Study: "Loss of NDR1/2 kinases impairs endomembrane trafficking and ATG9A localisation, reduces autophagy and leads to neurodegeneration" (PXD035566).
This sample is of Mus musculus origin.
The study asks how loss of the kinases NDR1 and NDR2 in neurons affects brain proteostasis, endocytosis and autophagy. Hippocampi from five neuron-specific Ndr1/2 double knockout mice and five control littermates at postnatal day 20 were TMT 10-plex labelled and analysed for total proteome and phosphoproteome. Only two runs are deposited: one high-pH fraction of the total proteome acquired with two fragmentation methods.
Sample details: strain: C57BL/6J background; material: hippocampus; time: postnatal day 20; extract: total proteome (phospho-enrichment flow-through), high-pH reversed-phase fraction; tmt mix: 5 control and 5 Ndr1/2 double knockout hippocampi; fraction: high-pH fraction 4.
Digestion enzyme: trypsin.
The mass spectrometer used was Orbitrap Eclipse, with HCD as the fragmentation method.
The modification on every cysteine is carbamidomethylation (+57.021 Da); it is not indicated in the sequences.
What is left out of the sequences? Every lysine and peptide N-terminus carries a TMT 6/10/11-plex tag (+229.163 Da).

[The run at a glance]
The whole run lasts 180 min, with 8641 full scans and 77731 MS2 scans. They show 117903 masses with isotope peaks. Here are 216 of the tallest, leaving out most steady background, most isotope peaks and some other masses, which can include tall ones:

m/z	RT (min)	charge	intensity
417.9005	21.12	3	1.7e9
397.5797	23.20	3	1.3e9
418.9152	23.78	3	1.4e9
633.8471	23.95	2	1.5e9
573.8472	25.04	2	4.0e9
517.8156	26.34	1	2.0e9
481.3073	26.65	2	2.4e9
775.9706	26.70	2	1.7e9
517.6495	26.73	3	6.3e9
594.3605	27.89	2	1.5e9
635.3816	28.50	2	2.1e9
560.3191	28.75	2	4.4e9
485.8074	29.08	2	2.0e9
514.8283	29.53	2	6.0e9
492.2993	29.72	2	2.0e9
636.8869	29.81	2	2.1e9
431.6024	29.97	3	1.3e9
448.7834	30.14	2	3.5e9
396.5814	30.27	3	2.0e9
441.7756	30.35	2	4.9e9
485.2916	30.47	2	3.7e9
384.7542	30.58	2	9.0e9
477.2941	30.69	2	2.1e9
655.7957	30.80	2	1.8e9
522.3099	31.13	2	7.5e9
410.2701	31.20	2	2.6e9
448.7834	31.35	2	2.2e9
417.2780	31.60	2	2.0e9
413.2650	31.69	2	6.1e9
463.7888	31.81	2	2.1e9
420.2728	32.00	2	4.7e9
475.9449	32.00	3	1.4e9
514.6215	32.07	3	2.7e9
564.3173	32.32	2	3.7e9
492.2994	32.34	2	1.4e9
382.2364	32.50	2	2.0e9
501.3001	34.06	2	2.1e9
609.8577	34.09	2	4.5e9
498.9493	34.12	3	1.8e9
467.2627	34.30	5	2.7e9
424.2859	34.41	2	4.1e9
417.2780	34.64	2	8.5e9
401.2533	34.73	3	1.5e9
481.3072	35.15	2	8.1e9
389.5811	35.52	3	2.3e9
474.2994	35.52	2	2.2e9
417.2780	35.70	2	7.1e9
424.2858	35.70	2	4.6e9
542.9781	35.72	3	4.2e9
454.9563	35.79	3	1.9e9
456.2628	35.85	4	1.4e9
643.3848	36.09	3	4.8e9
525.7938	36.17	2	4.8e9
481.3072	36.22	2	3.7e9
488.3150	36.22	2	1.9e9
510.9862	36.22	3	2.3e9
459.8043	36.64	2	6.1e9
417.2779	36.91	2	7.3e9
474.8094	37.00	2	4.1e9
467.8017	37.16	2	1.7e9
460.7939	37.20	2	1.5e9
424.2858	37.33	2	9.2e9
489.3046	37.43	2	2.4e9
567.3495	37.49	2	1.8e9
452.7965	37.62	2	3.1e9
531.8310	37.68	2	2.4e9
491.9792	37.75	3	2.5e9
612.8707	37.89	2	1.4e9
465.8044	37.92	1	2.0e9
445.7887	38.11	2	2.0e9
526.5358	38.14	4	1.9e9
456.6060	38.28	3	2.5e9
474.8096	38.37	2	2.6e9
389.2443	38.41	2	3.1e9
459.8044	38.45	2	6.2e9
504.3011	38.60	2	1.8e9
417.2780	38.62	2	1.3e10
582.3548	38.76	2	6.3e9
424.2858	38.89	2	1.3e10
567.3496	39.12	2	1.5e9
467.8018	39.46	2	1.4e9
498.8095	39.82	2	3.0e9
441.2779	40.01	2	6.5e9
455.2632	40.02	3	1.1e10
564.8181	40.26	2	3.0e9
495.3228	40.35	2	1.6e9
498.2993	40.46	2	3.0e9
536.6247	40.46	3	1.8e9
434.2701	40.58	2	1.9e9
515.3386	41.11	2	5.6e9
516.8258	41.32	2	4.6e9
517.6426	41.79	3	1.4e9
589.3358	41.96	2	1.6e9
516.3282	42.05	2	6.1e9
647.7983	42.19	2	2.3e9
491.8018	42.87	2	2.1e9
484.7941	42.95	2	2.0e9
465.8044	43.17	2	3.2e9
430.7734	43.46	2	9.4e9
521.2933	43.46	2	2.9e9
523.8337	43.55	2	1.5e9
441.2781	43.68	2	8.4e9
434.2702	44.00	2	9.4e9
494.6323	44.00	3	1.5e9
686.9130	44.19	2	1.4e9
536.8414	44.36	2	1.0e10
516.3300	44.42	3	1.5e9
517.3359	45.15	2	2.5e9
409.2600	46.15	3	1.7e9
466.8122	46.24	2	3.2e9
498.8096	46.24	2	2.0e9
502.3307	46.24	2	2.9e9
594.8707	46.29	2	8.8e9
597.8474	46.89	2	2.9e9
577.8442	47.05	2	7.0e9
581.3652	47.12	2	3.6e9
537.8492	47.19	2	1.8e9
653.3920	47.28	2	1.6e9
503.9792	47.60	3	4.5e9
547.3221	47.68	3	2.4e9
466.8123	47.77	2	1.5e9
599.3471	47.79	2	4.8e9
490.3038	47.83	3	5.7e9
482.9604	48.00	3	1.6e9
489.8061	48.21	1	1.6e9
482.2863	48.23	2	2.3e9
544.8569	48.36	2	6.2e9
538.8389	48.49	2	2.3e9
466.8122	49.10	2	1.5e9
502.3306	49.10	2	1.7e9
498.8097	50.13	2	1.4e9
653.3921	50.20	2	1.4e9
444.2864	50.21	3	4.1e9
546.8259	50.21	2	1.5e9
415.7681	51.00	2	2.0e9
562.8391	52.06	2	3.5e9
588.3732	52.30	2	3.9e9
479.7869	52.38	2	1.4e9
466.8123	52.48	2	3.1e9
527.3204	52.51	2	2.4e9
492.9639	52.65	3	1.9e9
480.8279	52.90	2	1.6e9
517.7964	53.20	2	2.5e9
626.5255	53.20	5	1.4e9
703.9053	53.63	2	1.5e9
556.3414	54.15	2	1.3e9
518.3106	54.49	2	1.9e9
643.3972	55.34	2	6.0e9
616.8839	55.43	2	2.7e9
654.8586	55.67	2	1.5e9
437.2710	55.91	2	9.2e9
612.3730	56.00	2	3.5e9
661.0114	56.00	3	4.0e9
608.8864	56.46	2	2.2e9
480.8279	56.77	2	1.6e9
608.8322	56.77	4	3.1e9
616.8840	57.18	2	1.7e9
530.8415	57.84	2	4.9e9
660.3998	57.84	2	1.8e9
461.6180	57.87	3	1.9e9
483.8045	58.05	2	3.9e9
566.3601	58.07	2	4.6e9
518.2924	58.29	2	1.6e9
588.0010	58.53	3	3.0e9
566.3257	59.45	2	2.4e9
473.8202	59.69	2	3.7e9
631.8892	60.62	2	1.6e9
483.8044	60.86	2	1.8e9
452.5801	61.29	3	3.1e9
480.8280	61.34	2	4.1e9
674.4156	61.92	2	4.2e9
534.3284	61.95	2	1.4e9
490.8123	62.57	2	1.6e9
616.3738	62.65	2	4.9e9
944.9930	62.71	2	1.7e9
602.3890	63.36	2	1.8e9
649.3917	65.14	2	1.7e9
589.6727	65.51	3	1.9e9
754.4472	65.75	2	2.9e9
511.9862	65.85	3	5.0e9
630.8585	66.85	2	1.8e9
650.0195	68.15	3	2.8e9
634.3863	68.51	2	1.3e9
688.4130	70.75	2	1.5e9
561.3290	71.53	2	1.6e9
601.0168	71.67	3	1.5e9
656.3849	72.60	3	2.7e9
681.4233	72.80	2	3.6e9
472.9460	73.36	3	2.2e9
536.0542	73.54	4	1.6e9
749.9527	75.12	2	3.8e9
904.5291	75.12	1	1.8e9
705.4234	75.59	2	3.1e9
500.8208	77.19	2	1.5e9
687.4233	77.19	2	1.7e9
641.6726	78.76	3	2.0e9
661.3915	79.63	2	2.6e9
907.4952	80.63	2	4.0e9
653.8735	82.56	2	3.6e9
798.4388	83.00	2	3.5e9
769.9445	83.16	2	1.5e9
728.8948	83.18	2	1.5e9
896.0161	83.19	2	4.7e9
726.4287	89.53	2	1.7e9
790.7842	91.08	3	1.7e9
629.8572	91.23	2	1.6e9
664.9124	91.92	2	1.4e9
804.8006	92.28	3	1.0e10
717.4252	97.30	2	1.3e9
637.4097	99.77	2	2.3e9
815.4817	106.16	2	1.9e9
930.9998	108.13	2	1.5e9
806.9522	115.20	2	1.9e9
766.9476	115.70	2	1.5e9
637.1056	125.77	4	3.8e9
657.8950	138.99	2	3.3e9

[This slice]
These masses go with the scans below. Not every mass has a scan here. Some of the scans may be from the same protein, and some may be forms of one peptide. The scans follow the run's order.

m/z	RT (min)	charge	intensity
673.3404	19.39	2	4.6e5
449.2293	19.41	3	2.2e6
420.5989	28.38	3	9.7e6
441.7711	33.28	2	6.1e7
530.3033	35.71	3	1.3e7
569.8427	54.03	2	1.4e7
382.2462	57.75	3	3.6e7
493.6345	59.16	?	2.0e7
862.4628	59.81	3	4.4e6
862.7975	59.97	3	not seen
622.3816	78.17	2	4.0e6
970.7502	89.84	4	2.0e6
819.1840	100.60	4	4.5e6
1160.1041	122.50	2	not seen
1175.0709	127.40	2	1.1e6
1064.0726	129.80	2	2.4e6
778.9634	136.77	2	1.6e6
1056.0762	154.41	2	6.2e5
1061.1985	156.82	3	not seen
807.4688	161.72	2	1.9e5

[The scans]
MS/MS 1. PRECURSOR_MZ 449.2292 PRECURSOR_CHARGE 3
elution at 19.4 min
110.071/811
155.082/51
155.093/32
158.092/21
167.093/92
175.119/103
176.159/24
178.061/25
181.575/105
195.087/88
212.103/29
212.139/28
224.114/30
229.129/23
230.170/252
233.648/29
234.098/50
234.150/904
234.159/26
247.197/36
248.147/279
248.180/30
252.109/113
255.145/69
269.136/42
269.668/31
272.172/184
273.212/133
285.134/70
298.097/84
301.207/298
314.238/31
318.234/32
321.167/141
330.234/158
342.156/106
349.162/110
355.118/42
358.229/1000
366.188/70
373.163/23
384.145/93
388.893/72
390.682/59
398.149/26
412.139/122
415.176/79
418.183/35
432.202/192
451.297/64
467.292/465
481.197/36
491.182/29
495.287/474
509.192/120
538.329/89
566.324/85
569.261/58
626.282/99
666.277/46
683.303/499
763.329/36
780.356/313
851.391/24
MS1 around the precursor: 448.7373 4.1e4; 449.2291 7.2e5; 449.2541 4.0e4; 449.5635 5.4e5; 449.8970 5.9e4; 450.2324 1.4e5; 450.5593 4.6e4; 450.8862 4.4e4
Sequences that fit:
1. AGHAPGGHCPR (confident)
From: Selenocysteine-specific elongation factor (Eefsec, Q9JHW4)
What each peak is: b2 358.229 | Imm-H 110.071 | y6 683.303 | b3 495.287 | a3 467.292 | y7 780.356 | b1 301.207 | b3 2+ 248.147 | intact tag 230.170 | y3 432.202 | y2 272.172 | a2 330.234 | a1 273.212 | internal GGHC 412.139 | internal PGGHC 509.192 | internal GGH 252.109 | y10 3+ 349.162 | y6 2+ 342.156 | y1 175.119 | y5 626.282 | internal GH-CO 167.093 | a4 538.329 | internal GH 195.087 | b4 566.324 | internal HC 298.097 | y3-NH3 415.176 | y4 2+ 285.134 | y2-NH3 255.145 | y7 2+ 390.682 | y4 569.261 | internal PG 155.082 | y6-NH3 666.277 | internal GHC 355.118 | y7-NH3 763.329 | internal PGG 212.103 | y8 851.391 | y1-NH3 158.092

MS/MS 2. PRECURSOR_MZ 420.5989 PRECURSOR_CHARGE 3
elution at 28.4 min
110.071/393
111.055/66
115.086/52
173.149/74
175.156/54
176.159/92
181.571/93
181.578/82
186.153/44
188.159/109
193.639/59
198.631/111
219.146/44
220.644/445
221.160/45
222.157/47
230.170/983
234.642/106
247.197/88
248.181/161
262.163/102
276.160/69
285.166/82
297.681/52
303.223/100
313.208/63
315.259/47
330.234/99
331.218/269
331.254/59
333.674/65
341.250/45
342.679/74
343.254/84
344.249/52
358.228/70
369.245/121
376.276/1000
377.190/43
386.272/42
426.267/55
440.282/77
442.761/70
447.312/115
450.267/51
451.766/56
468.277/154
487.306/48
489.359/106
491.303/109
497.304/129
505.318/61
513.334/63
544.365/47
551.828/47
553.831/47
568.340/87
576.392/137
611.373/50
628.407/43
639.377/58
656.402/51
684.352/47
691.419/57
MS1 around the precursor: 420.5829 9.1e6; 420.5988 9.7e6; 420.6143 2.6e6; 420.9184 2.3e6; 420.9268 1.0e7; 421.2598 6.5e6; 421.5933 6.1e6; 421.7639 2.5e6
Sequences that fit:
1. RQAAIDK (probable)
From: Selenocysteine-specific elongation factor (Eefsec, Q9JHW4)
What each peak is: y1 376.276 | intact tag 230.170 | b2-NH3 497.304 | y2 491.303 | b3-NH3 568.340 | b6 2+ 442.761 | b1 2+ 193.639 | b4-NH3 639.377 | b4 656.402 | a4 628.407 | b1 386.272

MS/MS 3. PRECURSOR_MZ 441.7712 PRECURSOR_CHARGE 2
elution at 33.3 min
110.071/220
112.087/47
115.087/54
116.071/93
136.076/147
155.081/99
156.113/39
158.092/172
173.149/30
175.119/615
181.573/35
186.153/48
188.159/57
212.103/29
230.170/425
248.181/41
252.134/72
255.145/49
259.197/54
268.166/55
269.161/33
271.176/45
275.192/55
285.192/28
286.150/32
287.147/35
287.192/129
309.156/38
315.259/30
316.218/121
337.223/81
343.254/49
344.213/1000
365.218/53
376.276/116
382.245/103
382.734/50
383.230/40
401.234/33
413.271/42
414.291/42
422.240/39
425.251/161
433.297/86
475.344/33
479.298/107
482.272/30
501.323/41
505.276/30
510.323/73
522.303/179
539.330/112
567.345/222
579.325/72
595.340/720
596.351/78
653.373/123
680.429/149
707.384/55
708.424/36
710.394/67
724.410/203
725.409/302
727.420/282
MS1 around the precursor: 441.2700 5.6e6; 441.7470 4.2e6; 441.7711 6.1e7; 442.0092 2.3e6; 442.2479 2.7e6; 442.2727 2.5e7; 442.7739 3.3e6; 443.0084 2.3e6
Sequences that fit:
1. GGPPGLR (likely)
From: Immunoglobulin superfamily member 8 (Igsf8, Q8R366), if the peptide is right
What each peak is: b2 344.213 | b5 595.340 | y1 175.119 | intact tag 230.170 | a5 567.345 | y5-NH3 522.303 | y1-NH3 158.092 | y4-NH3 425.251 | a6 680.429 | b1 287.192 | a2 316.218 | y5 539.330 | internal GP 155.081 | y6 596.351 | y6-NH3 579.325 | internal GPP 252.134 | internal PGL 268.166 | a1 259.197 | internal PPGL 365.218 | Imm-R-NH3 112.087 | y2-NH3 271.176 | a3 413.271 | internal GPPG 309.156 | b6 708.424

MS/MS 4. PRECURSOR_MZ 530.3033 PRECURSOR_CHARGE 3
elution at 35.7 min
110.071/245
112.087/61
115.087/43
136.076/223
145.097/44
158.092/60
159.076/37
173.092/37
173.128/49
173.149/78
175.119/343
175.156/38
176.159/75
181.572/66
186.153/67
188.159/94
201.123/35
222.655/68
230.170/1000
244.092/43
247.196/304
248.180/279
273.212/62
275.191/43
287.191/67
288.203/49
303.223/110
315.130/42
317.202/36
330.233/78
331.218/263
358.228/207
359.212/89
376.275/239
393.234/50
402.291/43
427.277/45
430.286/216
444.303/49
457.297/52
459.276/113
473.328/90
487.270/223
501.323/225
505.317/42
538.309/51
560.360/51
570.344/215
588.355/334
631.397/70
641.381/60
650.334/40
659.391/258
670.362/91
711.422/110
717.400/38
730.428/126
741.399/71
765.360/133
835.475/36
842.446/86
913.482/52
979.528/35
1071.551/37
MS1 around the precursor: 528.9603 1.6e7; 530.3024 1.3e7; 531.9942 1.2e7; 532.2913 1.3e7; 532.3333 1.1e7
Sequences that fit:
1. TVASAATANEIRR (confident)
From: RalBP1-associated Eps domain-containing protein 1 (Reps1, O54916)
What each peak is: intact tag 230.170 | y1 175.119 | b4 588.355 | b1 331.218 | b5 659.391 | b3 501.323 | b2 430.286 | b4-H2O 570.344 | b6 730.428 | a1 303.223 | y5-NH3 670.362 | a3 473.328 | y7-NH3 842.446 | y6-NH3 741.399 | a5 631.397 | y3 2+ 222.655 | Imm-R-NH3 112.087 | b5-H2O 641.381 | y1-NH3 158.092 | y8-NH3 913.482 | a4 560.360 | y3 444.303 | y3-NH3 427.277 | a2 402.291 | internal ANE 315.130 | y10-NH3 1071.551

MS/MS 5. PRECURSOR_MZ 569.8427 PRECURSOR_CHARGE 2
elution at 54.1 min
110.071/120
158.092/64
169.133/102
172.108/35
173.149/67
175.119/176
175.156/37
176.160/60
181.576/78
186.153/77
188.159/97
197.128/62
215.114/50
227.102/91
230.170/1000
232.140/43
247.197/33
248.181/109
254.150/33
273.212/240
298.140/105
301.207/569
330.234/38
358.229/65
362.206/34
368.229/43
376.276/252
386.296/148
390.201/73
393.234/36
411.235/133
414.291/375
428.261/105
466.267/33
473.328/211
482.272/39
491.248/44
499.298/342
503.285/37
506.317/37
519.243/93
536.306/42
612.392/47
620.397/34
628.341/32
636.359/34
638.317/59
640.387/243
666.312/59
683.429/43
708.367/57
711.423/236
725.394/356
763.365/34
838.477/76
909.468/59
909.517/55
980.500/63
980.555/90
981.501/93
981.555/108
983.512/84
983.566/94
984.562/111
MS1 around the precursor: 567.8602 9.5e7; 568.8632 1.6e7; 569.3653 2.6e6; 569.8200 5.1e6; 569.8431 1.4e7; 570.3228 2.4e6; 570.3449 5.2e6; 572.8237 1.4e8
Sequences that fit:
1. AIPEAPVGR (confident)
From: Immunoglobulin superfamily member 8 (Igsf8, Q8R366)
What each peak is: intact tag 230.170 | b1 301.207 | b2 414.291 | y7 725.394 | y5 499.298 | b4 640.387 | a1 273.212 | b5 711.423 | y1 175.119 | a2 386.296 | y4-NH3 411.235 | y4 428.261 | internal PEA 298.140 | internal PV-CO 169.133 | internal PE 227.102 | y8 838.477 | y1-NH3 158.092 | internal PV 197.128 | y7-NH3 708.367 | y2-NH3 215.114 | a4 612.392 | a5 683.429 | y2 232.140 | y5-NH3 482.272 | internal PVG 254.150 | y6 628.341

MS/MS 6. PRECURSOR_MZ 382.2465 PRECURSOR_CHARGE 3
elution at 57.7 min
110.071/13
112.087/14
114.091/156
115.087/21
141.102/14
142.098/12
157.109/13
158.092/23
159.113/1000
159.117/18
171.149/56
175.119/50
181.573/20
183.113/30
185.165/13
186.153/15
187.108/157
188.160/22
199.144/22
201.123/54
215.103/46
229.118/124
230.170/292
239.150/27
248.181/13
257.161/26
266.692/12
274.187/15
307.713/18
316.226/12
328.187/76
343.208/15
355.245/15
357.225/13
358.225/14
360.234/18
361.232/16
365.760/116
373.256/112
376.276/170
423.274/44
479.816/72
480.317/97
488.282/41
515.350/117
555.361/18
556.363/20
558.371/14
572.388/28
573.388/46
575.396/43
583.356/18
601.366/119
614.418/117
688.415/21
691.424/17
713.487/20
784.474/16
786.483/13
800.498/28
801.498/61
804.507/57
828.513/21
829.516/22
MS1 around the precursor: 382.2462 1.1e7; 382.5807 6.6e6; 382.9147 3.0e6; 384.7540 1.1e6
Sequences that fit: none found

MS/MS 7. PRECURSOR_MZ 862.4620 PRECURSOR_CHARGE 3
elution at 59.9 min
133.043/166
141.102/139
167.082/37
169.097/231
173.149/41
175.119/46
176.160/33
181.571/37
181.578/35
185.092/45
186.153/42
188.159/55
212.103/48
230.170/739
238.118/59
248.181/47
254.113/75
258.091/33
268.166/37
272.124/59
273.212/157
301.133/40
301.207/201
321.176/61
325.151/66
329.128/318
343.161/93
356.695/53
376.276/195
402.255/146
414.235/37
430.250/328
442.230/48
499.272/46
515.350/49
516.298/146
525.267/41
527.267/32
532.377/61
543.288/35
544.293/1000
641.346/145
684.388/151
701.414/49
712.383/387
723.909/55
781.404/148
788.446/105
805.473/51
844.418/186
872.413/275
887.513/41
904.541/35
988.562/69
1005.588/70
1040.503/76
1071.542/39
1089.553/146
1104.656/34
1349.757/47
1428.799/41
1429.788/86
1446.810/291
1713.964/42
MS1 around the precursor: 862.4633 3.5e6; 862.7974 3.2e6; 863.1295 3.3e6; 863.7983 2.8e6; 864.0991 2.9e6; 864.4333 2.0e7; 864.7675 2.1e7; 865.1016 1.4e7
Sequences that fit:
1. AENPACPAVPSSAVTVSGERK (confident)
From: Multiple PDZ domain protein (Mpdz, Q8VBX6)
What each peak is: b3 544.293 | intact tag 230.170 | b5 712.383 | b2 430.250 | internal PAC 329.128 | y12 1446.810 | b6 872.413 | internal PA 169.097 | b1 301.207 | y1 376.276 | a6 844.418 | Imm-C(cam) 133.043 | a1 273.212 | a5 684.388 | a3 516.298 | a2 402.255 | b4 641.346 | internal PA-CO 141.102 | y5-NH3 788.446 | internal PSSA 343.161 | y12-NH3 1429.788 | b8 1040.503 | internal PSS-H2O 254.113 | y7 1005.588 | y7-NH3 988.562 | y2 532.377 | internal PSS 272.124 | y12 2+ 723.909 | y5 805.473 | y2-NH3 515.350 | y4-NH3 701.414 | internal PSSAV 442.230 | internal NP 212.103 | y11 1349.757 | internal PS 185.092 | y15 1713.964 | y6-NH3 887.513 | y12-H2O 1428.799 | internal PAV 268.166 | internal PS-H2O 167.082 | y6 904.541 | y8 1104.656 | internal CP 258.091 | b3-NH3 527.267

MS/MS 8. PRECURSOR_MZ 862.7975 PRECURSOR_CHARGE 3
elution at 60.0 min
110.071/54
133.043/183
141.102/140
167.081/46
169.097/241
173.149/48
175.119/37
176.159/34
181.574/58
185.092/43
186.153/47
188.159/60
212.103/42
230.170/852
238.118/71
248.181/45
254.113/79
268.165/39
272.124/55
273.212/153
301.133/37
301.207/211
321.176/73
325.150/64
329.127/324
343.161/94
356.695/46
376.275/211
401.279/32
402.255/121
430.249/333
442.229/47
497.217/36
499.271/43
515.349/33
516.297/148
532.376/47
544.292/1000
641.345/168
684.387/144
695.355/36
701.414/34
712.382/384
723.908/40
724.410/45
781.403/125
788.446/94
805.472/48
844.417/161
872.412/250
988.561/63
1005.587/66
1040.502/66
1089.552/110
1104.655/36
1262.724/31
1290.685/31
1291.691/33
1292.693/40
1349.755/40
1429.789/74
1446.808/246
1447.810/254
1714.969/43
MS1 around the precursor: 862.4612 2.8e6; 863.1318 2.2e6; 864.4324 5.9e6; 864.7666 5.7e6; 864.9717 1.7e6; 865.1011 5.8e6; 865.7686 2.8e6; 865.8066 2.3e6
Sequences that fit:
1. AENPACPAVPSSAVTVSGERK at M+1 (confident)
From: Multiple PDZ domain protein (Mpdz, Q8VBX6)
What each peak is: b3 544.292 | intact tag 230.170 | b5 712.382 | b2 430.249 | internal PAC 329.127 | y12 13C 1447.810 | b6 872.412 | y12 1446.808 | internal PA 169.097 | b1 301.207 | y1 376.275 | Imm-C(cam) 133.043 | b4 641.345 | a6 844.417 | a1 273.212 | a3 516.297 | a5 684.387 | internal PA-CO 141.102 | a2 402.255 | internal PSSA 343.161 | y5-NH3 788.446 | internal PSS-H2O 254.113 | y12-NH3 1429.789 | b8 1040.502 | y7 1005.587 | y7-NH3 988.561 | internal PSS 272.124 | y5 805.472 | y2 532.376 | internal PSSAV 442.229 | internal PS-H2O 167.081 | y12 2+ 13C 724.410 | internal PS 185.092 | internal NP 212.103 | y11 1349.755 | y12 2+ 723.908 | internal PAV 268.165 | y8 1104.655 | internal PACPA 497.217 | b5-NH3 695.355 | y4-NH3 701.414 | y2-NH3 515.349 | y10 1262.724

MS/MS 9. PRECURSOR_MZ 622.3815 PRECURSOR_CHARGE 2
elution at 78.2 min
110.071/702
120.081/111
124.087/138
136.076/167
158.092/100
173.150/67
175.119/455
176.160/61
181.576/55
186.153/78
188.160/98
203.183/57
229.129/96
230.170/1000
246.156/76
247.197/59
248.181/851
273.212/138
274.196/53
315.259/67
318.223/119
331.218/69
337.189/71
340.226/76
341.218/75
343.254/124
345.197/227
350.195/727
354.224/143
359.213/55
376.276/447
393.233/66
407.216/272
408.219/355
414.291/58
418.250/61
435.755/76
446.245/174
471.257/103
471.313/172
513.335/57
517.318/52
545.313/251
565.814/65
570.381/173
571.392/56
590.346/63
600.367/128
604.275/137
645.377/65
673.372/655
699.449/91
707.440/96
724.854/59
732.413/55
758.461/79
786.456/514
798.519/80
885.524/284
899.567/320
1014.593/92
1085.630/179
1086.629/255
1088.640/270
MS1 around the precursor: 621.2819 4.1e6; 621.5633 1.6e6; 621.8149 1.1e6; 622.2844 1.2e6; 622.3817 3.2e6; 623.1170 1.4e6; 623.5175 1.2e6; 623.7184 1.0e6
Sequences that fit:
1. DTVQLVIAR (confident)
From: Multiple PDZ domain protein (Mpdz, Q8VBX6)
What each peak is: intact tag 230.170 | b4 673.372 | b5 786.456 | y1 175.119 | y8 899.567 | b6 885.524 | b3 545.313 | b1 345.197 | b2 446.245 | y1-NH3 158.092 | y2-NH3 229.129 | y6 699.449 | y7 798.519 | a5 758.461 | y2 246.156 | internal VQL 341.218 | a4 645.377 | a2 418.250 | y5 571.392 | a3 517.318

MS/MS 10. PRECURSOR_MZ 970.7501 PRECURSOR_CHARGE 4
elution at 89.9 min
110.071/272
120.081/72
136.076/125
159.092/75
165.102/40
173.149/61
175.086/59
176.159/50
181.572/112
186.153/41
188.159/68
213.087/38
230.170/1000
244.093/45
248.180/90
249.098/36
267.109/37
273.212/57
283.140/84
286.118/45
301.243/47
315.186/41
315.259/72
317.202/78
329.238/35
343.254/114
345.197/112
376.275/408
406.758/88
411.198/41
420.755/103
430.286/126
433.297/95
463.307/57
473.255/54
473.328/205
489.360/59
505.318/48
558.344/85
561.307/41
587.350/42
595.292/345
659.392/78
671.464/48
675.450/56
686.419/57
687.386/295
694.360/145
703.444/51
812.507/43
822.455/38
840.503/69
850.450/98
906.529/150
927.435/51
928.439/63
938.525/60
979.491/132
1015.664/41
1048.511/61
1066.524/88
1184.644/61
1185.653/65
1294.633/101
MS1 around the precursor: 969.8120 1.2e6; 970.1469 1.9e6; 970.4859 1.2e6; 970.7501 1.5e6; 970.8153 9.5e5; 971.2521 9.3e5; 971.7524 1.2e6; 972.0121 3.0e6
Sequences that fit: unidentified

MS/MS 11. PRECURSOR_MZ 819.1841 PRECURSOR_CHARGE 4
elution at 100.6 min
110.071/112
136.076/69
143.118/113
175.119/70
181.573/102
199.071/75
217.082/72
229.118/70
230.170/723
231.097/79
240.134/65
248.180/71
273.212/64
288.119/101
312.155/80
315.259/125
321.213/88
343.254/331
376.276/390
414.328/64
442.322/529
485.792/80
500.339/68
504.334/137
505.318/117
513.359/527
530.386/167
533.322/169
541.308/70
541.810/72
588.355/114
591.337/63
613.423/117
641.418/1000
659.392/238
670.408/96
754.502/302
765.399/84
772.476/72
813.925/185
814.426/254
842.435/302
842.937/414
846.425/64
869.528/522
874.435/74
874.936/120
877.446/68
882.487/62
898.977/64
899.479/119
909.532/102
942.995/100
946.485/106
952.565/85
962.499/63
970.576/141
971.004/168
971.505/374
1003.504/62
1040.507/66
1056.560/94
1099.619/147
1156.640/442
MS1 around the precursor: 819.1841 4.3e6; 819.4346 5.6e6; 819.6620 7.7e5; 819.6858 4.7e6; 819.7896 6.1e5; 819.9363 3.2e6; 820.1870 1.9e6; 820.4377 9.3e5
Sequences that fit:
1. LVAQLDTEGIGSLGPGYEDRHIAM(ox)EK (probable)
From: Immunoglobulin superfamily member 8 (Igsf8, Q8R366)
What each peak is: b4 641.418 | intact tag 230.170 | b2 442.322 | b3 513.359 | b6 869.528 | b9 1156.640 | y13-CH4SO 2+ 13C 842.937 | y1 376.276 | b1 343.254 | b5 754.502 | y13-CH4SO 2+ 842.435 | y4-CH4SO 659.392 | b8 1099.619 | b7 970.576 | a1 315.259 | y13 2+ 13C 874.936 | a4 613.423 | y2 505.318 | y3-CH4SO 588.355 | Imm-H 110.071 | y6-CH4SO 909.532 | internal TEG 288.119 | b7-H2O 952.565 | internal TE 231.097 | internal DT-H2O 199.071 | y13 2+ 874.435 | y5-CH4SO 772.476 | internal DT 217.082 | internal LD 229.118 | Imm-Y 136.076 | a2 414.328

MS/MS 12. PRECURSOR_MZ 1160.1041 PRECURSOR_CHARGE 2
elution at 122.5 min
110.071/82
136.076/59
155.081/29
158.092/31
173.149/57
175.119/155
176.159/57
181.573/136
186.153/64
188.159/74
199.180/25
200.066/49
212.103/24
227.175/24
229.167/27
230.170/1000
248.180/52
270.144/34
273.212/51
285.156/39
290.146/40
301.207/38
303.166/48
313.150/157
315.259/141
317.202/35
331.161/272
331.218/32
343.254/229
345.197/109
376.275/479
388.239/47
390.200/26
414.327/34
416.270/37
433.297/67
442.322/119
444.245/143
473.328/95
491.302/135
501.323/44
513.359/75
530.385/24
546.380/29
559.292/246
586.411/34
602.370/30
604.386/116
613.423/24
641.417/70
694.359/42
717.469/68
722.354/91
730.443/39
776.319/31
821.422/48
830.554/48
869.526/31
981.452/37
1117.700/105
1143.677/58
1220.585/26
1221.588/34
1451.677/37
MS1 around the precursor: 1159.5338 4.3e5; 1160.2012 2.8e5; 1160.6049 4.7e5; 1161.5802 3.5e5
Relative to scan 11, this peptide measures about 954.51 Da lighter. Recurring here: that scan's b1, b2, b3, b4 and b6.
Sequences that fit:
1. LVAQLDTEGIGSLGPGYEDR (probable)
From: Immunoglobulin superfamily member 8 (Igsf8, Q8R366)
What each peak is: intact tag 230.170 | b1 343.254 | y1 175.119 | a1 315.259 | b2 442.322 | b3 513.359 | b4 641.417 | Imm-Y 136.076 | y2 290.146 | a2 414.327 | y12 13C 1221.588 | y7-NH3 776.319 | y1-NH3 158.092 | b6 869.526 | y12 1220.585 | a4 613.423

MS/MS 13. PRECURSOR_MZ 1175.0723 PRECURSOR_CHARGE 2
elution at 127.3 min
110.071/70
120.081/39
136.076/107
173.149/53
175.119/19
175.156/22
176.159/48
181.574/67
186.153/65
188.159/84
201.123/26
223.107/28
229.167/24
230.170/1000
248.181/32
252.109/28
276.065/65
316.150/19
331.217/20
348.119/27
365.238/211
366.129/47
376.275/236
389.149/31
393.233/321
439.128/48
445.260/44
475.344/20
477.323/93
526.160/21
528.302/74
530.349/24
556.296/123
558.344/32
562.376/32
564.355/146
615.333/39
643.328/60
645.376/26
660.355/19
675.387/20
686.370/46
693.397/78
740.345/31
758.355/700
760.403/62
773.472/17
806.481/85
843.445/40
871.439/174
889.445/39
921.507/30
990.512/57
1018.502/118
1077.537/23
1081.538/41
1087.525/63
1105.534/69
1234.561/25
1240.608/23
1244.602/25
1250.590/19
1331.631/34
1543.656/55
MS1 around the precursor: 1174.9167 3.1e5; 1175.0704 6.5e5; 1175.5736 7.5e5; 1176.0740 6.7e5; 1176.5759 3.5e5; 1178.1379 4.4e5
Sequences that fit:
1. YYSDLFSYCDIESTK (confident)
From: RalBP1-associated Eps domain-containing protein 1 (Reps1, O54916)
What each peak is: intact tag 230.170 | b4 758.355 | b1 393.233 | y1 376.275 | a1 365.238 | b5 871.439 | y3 564.355 | b2 556.296 | b6 1018.502 | Imm-Y 136.076 | y2 477.323 | y5 806.481 | y4 693.397 | a2 528.302 | b7 1105.534 | internal CD 276.065 | b7-H2O 1087.525 | b3 643.328 | a6 990.512 | b10 1543.656 | internal YCD 439.128 | internal YSD 366.129 | y7 1081.538 | a5 843.445 | a3 615.333 | Imm-F 120.081 | y9 1331.631 | b4-H2O 740.345 | internal CDI 389.149 | y6 921.507 | internal YSD-H2O 348.119 | y8 1244.602 | a7 1077.537 | internal SYCD 526.160 | y4-H2O 675.387 | internal SDL 316.150 | b8-H2O 1250.590

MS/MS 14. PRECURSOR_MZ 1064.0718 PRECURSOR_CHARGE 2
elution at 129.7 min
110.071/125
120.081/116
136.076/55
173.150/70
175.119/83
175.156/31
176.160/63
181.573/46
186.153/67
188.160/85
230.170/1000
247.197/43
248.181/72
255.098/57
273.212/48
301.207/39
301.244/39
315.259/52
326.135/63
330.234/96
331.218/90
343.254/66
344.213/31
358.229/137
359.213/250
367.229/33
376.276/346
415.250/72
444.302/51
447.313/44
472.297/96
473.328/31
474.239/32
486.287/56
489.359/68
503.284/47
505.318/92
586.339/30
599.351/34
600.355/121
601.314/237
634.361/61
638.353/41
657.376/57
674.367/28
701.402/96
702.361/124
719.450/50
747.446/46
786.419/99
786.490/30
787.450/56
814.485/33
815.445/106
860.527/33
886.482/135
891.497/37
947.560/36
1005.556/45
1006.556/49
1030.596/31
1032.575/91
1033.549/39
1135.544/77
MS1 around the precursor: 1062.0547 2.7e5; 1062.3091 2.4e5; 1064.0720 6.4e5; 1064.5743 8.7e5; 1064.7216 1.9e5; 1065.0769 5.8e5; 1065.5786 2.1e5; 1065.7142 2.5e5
Sequences that fit:
1. QGADTLAFM(ox)SLLEEK (confident)
From: Metaxin-1 (Mtx1, P47802)
What each peak is: intact tag 230.170 | y1 376.276 | b4 601.314 | b1 358.229 | b7 886.482 | b5 702.361 | Imm-F 120.081 | b6 815.445 | a1 330.234 | y2 505.318 | b2 415.250 | y3 634.361 | b3 486.287 | a6 787.450 | a8 13C 1006.556 | y4 747.446 | a8 1005.556 | b8 1033.549 | y6 947.560 | y5 860.527 | y7-CH4SO 1030.596 | a5 674.367
Probable co-eluting peptide: VEQAEFSDLNLVAHANGGFSVDM(ox)EVLR (3+), giving y1 175.119 | b3 586.339 | b4 657.376 | b5 786.419 | b8 1135.544

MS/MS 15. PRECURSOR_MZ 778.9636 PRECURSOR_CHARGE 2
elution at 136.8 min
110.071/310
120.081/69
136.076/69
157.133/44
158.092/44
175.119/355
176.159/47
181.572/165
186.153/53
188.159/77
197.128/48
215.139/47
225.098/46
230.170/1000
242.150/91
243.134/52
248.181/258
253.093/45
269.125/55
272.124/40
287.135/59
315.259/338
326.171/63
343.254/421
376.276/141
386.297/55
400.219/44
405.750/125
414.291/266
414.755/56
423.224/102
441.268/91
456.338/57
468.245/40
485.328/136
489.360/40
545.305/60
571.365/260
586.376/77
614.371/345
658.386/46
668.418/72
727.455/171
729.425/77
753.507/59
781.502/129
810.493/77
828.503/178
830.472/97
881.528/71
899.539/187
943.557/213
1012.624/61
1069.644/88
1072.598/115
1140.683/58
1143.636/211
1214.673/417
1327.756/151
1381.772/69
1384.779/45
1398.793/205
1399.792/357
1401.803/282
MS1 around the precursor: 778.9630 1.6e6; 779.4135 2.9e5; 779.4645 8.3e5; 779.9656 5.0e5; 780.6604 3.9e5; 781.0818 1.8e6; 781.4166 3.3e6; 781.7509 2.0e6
Sequences that fit:
1. LAAELTALGALER (confident)
From: Family with sequence similarity 98, member C (Fam98c, E9PYD1)
What each peak is: intact tag 230.170 | b1 343.254 | y12 1214.673 | y1 175.119 | b4 614.371 | a1 315.259 | b2 414.291 | y9 943.557 | y11 1143.636 | b7 899.539 | b6 828.503 | b5 727.455 | b3 485.328 | y10 1072.598 | y8 830.472 | internal ALG 242.150 | b9 1069.644 | y7 729.425 | b6-H2O 810.493 | a4 586.376 | b7-H2O 881.528 | b8 1012.624 | y5 545.305 | y2-NH3 287.135 | b10 1140.683 | a2 386.297 | internal EL 243.134 | internal LT-H2O 197.128 | internal LT 215.139 | y6 658.386 | y3-NH3 400.219 | y1-NH3 158.092 | internal AAE 272.124

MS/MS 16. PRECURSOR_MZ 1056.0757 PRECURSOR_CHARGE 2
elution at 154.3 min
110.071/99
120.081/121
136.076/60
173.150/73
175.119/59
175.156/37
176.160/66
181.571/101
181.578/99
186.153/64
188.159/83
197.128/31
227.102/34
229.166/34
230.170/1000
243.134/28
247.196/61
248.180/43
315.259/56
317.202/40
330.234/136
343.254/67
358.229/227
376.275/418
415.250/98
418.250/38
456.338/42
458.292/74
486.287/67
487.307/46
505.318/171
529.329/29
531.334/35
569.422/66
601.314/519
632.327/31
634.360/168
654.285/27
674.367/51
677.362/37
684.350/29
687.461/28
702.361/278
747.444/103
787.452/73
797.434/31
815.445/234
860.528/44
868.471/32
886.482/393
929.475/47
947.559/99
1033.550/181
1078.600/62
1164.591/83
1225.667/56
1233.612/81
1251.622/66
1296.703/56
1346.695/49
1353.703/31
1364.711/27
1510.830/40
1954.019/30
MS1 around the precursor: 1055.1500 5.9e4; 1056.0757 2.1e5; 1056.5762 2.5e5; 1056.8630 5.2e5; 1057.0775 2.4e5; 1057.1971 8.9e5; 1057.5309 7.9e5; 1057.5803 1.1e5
Against scan 14, the neutral mass is about 15.99 Da lighter. The peaks in common include scan 14's b7, b8, y1, y2, y3, y4, y5 and y6.
Sequences that fit:
1. QGADTLAFMSLLEEK (confident)
From: Metaxin-1 (Mtx1, P47802)
What each peak is: intact tag 230.170 | b4 601.314 | y1 376.275 | b7 886.482 | b5 702.361 | b6 815.445 | b1 358.229 | b8 1033.550 | y2 505.318 | y3 634.360 | a1 330.234 | Imm-F 120.081 | y4 747.444 | y6 947.559 | b2 415.250 | b9 1164.591 | b10-H2O 1233.612 | a3 458.292 | a6 787.452 | b3 486.287 | b10 1251.622 | y7 1078.600 | y9 1296.703 | y8 1225.667 | a5 674.367 | b11-H2O 1346.695 | y2-H2O 487.307 | y5 860.528 | y11 1510.830 | b7-H2O 868.471 | b6-H2O 797.434 | b5-H2O 684.350 | internal LE 243.134 | b11 1364.711

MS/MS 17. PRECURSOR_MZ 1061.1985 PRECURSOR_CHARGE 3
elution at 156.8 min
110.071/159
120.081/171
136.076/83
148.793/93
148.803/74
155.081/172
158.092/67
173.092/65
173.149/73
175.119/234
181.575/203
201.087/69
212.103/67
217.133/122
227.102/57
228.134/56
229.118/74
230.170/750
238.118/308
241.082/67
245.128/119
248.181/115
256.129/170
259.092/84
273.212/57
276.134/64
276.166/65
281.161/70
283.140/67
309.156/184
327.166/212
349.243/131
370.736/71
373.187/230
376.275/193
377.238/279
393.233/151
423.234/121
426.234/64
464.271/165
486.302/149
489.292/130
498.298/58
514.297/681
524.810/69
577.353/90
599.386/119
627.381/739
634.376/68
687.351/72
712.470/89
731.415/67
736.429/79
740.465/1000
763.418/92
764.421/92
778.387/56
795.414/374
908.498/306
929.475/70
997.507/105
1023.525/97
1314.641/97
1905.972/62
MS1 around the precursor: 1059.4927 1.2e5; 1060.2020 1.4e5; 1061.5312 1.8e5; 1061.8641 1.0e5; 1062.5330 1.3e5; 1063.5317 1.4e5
Sequences that fit:
1. FHLLPGTAVEEAEEDGSFDLPFQFTR (probable)
From: Cdc42 effector protein 2 (Cdc42ep2, Q8JZX9)
What each peak is: b4 740.465 | intact tag 230.170 | b3 627.381 | b2 514.297 | y6 795.414 | internal PGT-H2O 238.118 | y7 908.498 | b1 377.238 | y1 175.119 | internal PFQ 373.187 | internal PGTA 327.166 | internal PG 155.081 | Imm-F 120.081 | internal PGT 256.129 | Imm-H 110.071 | a2 486.302 | a1 349.243 | b7-H2O 2+ 489.292 | internal PF-CO 217.133 | y3 423.234 | a3 599.386 | internal PF 245.128 | y11 1314.641 | y8 1023.525 | a4 712.470 | internal EE 259.092 | internal VE 229.118 | b4 2+ 370.736 | internal EA 201.087 | b8-H2O 2+ 524.810 | y1-NH3 158.092 | internal EE-H2O 241.082 | y2 276.166 | internal TA 173.092 | internal PGTAV 426.234 | internal FQ 276.134 | b7 2+ 498.298 | y6-NH3 778.387

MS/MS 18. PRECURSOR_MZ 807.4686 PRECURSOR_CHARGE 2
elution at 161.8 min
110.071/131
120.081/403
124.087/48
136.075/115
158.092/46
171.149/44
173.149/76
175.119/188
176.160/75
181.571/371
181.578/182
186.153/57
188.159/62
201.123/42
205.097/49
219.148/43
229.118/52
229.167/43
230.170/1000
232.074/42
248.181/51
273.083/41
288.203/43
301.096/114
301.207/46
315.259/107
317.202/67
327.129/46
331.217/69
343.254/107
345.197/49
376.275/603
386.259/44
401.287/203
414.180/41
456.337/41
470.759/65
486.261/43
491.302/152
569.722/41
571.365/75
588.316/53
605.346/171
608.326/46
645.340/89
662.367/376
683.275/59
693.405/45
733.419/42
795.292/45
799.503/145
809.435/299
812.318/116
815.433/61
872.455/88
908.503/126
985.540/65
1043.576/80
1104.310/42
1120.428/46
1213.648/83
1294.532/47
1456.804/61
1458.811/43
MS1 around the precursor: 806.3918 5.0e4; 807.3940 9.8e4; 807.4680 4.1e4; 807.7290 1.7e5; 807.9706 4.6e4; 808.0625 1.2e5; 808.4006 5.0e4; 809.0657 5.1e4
Sequences that fit:
1. ILDEDGLLDLIR (confident)
From: Replication factor C subunit 1 (Rfc1, P35601)
What each peak is: intact tag 230.170 | y3 401.287 | y1 175.119 | y7 799.503 | a1 315.259 | b1 343.254 | b6 872.455 | b9 1213.648 | y9 1043.576 | b3 571.365 | b7 985.540 | b5 815.433 | y1-NH3 158.092 | y2 288.203 | b2 456.337

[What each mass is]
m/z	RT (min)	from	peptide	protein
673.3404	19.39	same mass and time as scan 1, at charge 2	AGHAPGGHCPR	Eefsec
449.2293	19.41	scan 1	AGHAPGGHCPR	Eefsec
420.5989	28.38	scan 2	RQAAIDK	Eefsec
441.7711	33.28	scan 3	GGPPGLR (uncertain)	Igsf8, if the peptide is right
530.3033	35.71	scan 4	TVASAATANEIRR	Reps1
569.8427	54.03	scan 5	AIPEAPVGR	Igsf8
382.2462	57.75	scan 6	unlabelled	-
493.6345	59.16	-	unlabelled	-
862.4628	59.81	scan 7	AENPACPAVPSSAVTVSGERK	Mpdz
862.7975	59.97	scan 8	AENPACPAVPSSAVTVSGERK at M+1	Mpdz
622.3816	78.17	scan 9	DTVQLVIAR	Mpdz
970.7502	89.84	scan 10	unlabelled	-
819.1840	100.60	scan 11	LVAQLDTEGIGSLGPGYEDRHIAM(ox)EK	Igsf8
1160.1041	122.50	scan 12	LVAQLDTEGIGSLGPGYEDR	Igsf8
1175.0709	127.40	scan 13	YYSDLFSYCDIESTK	Reps1
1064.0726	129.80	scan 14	QGADTLAFM(ox)SLLEEK	Mtx1
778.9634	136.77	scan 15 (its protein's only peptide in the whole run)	LAAELTALGALER	Fam98c (rests on one peptide)
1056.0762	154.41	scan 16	QGADTLAFMSLLEEK	Mtx1
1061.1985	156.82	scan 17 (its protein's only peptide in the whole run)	FHLLPGTAVEEAEEDGSFDLPFQFTR	Cdc42ep2 (rests on one peptide)
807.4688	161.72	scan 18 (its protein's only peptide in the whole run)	ILDEDGLLDLIR	Rfc1 (rests on one peptide)

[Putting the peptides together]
- Scans 1 and 2: 2 peptides of Selenocysteine-specific elongation factor (Eefsec, Q9JHW4). These scans cover residues 142-148 and 385-395 of its 583 residues.
- Scans 4 and 13: 2 peptides of RalBP1-associated Eps domain-containing protein 1 (Reps1, O54916). These scans cover residues 13-27 and 258-270 of its 795 residues.
- Scans 5, 11 and 12: 3 peptides of Immunoglobulin superfamily member 8 (Igsf8, Q8R366). These scans cover residues 203-211 and 356-381 of its 611 residues. Scan 3 may belong here too.
- Scans 7, 8 and 9: 2 peptides of Multiple PDZ domain protein (Mpdz, Q8VBX6). These scans cover residues 215-223 and 1550-1570 of its 2055 residues.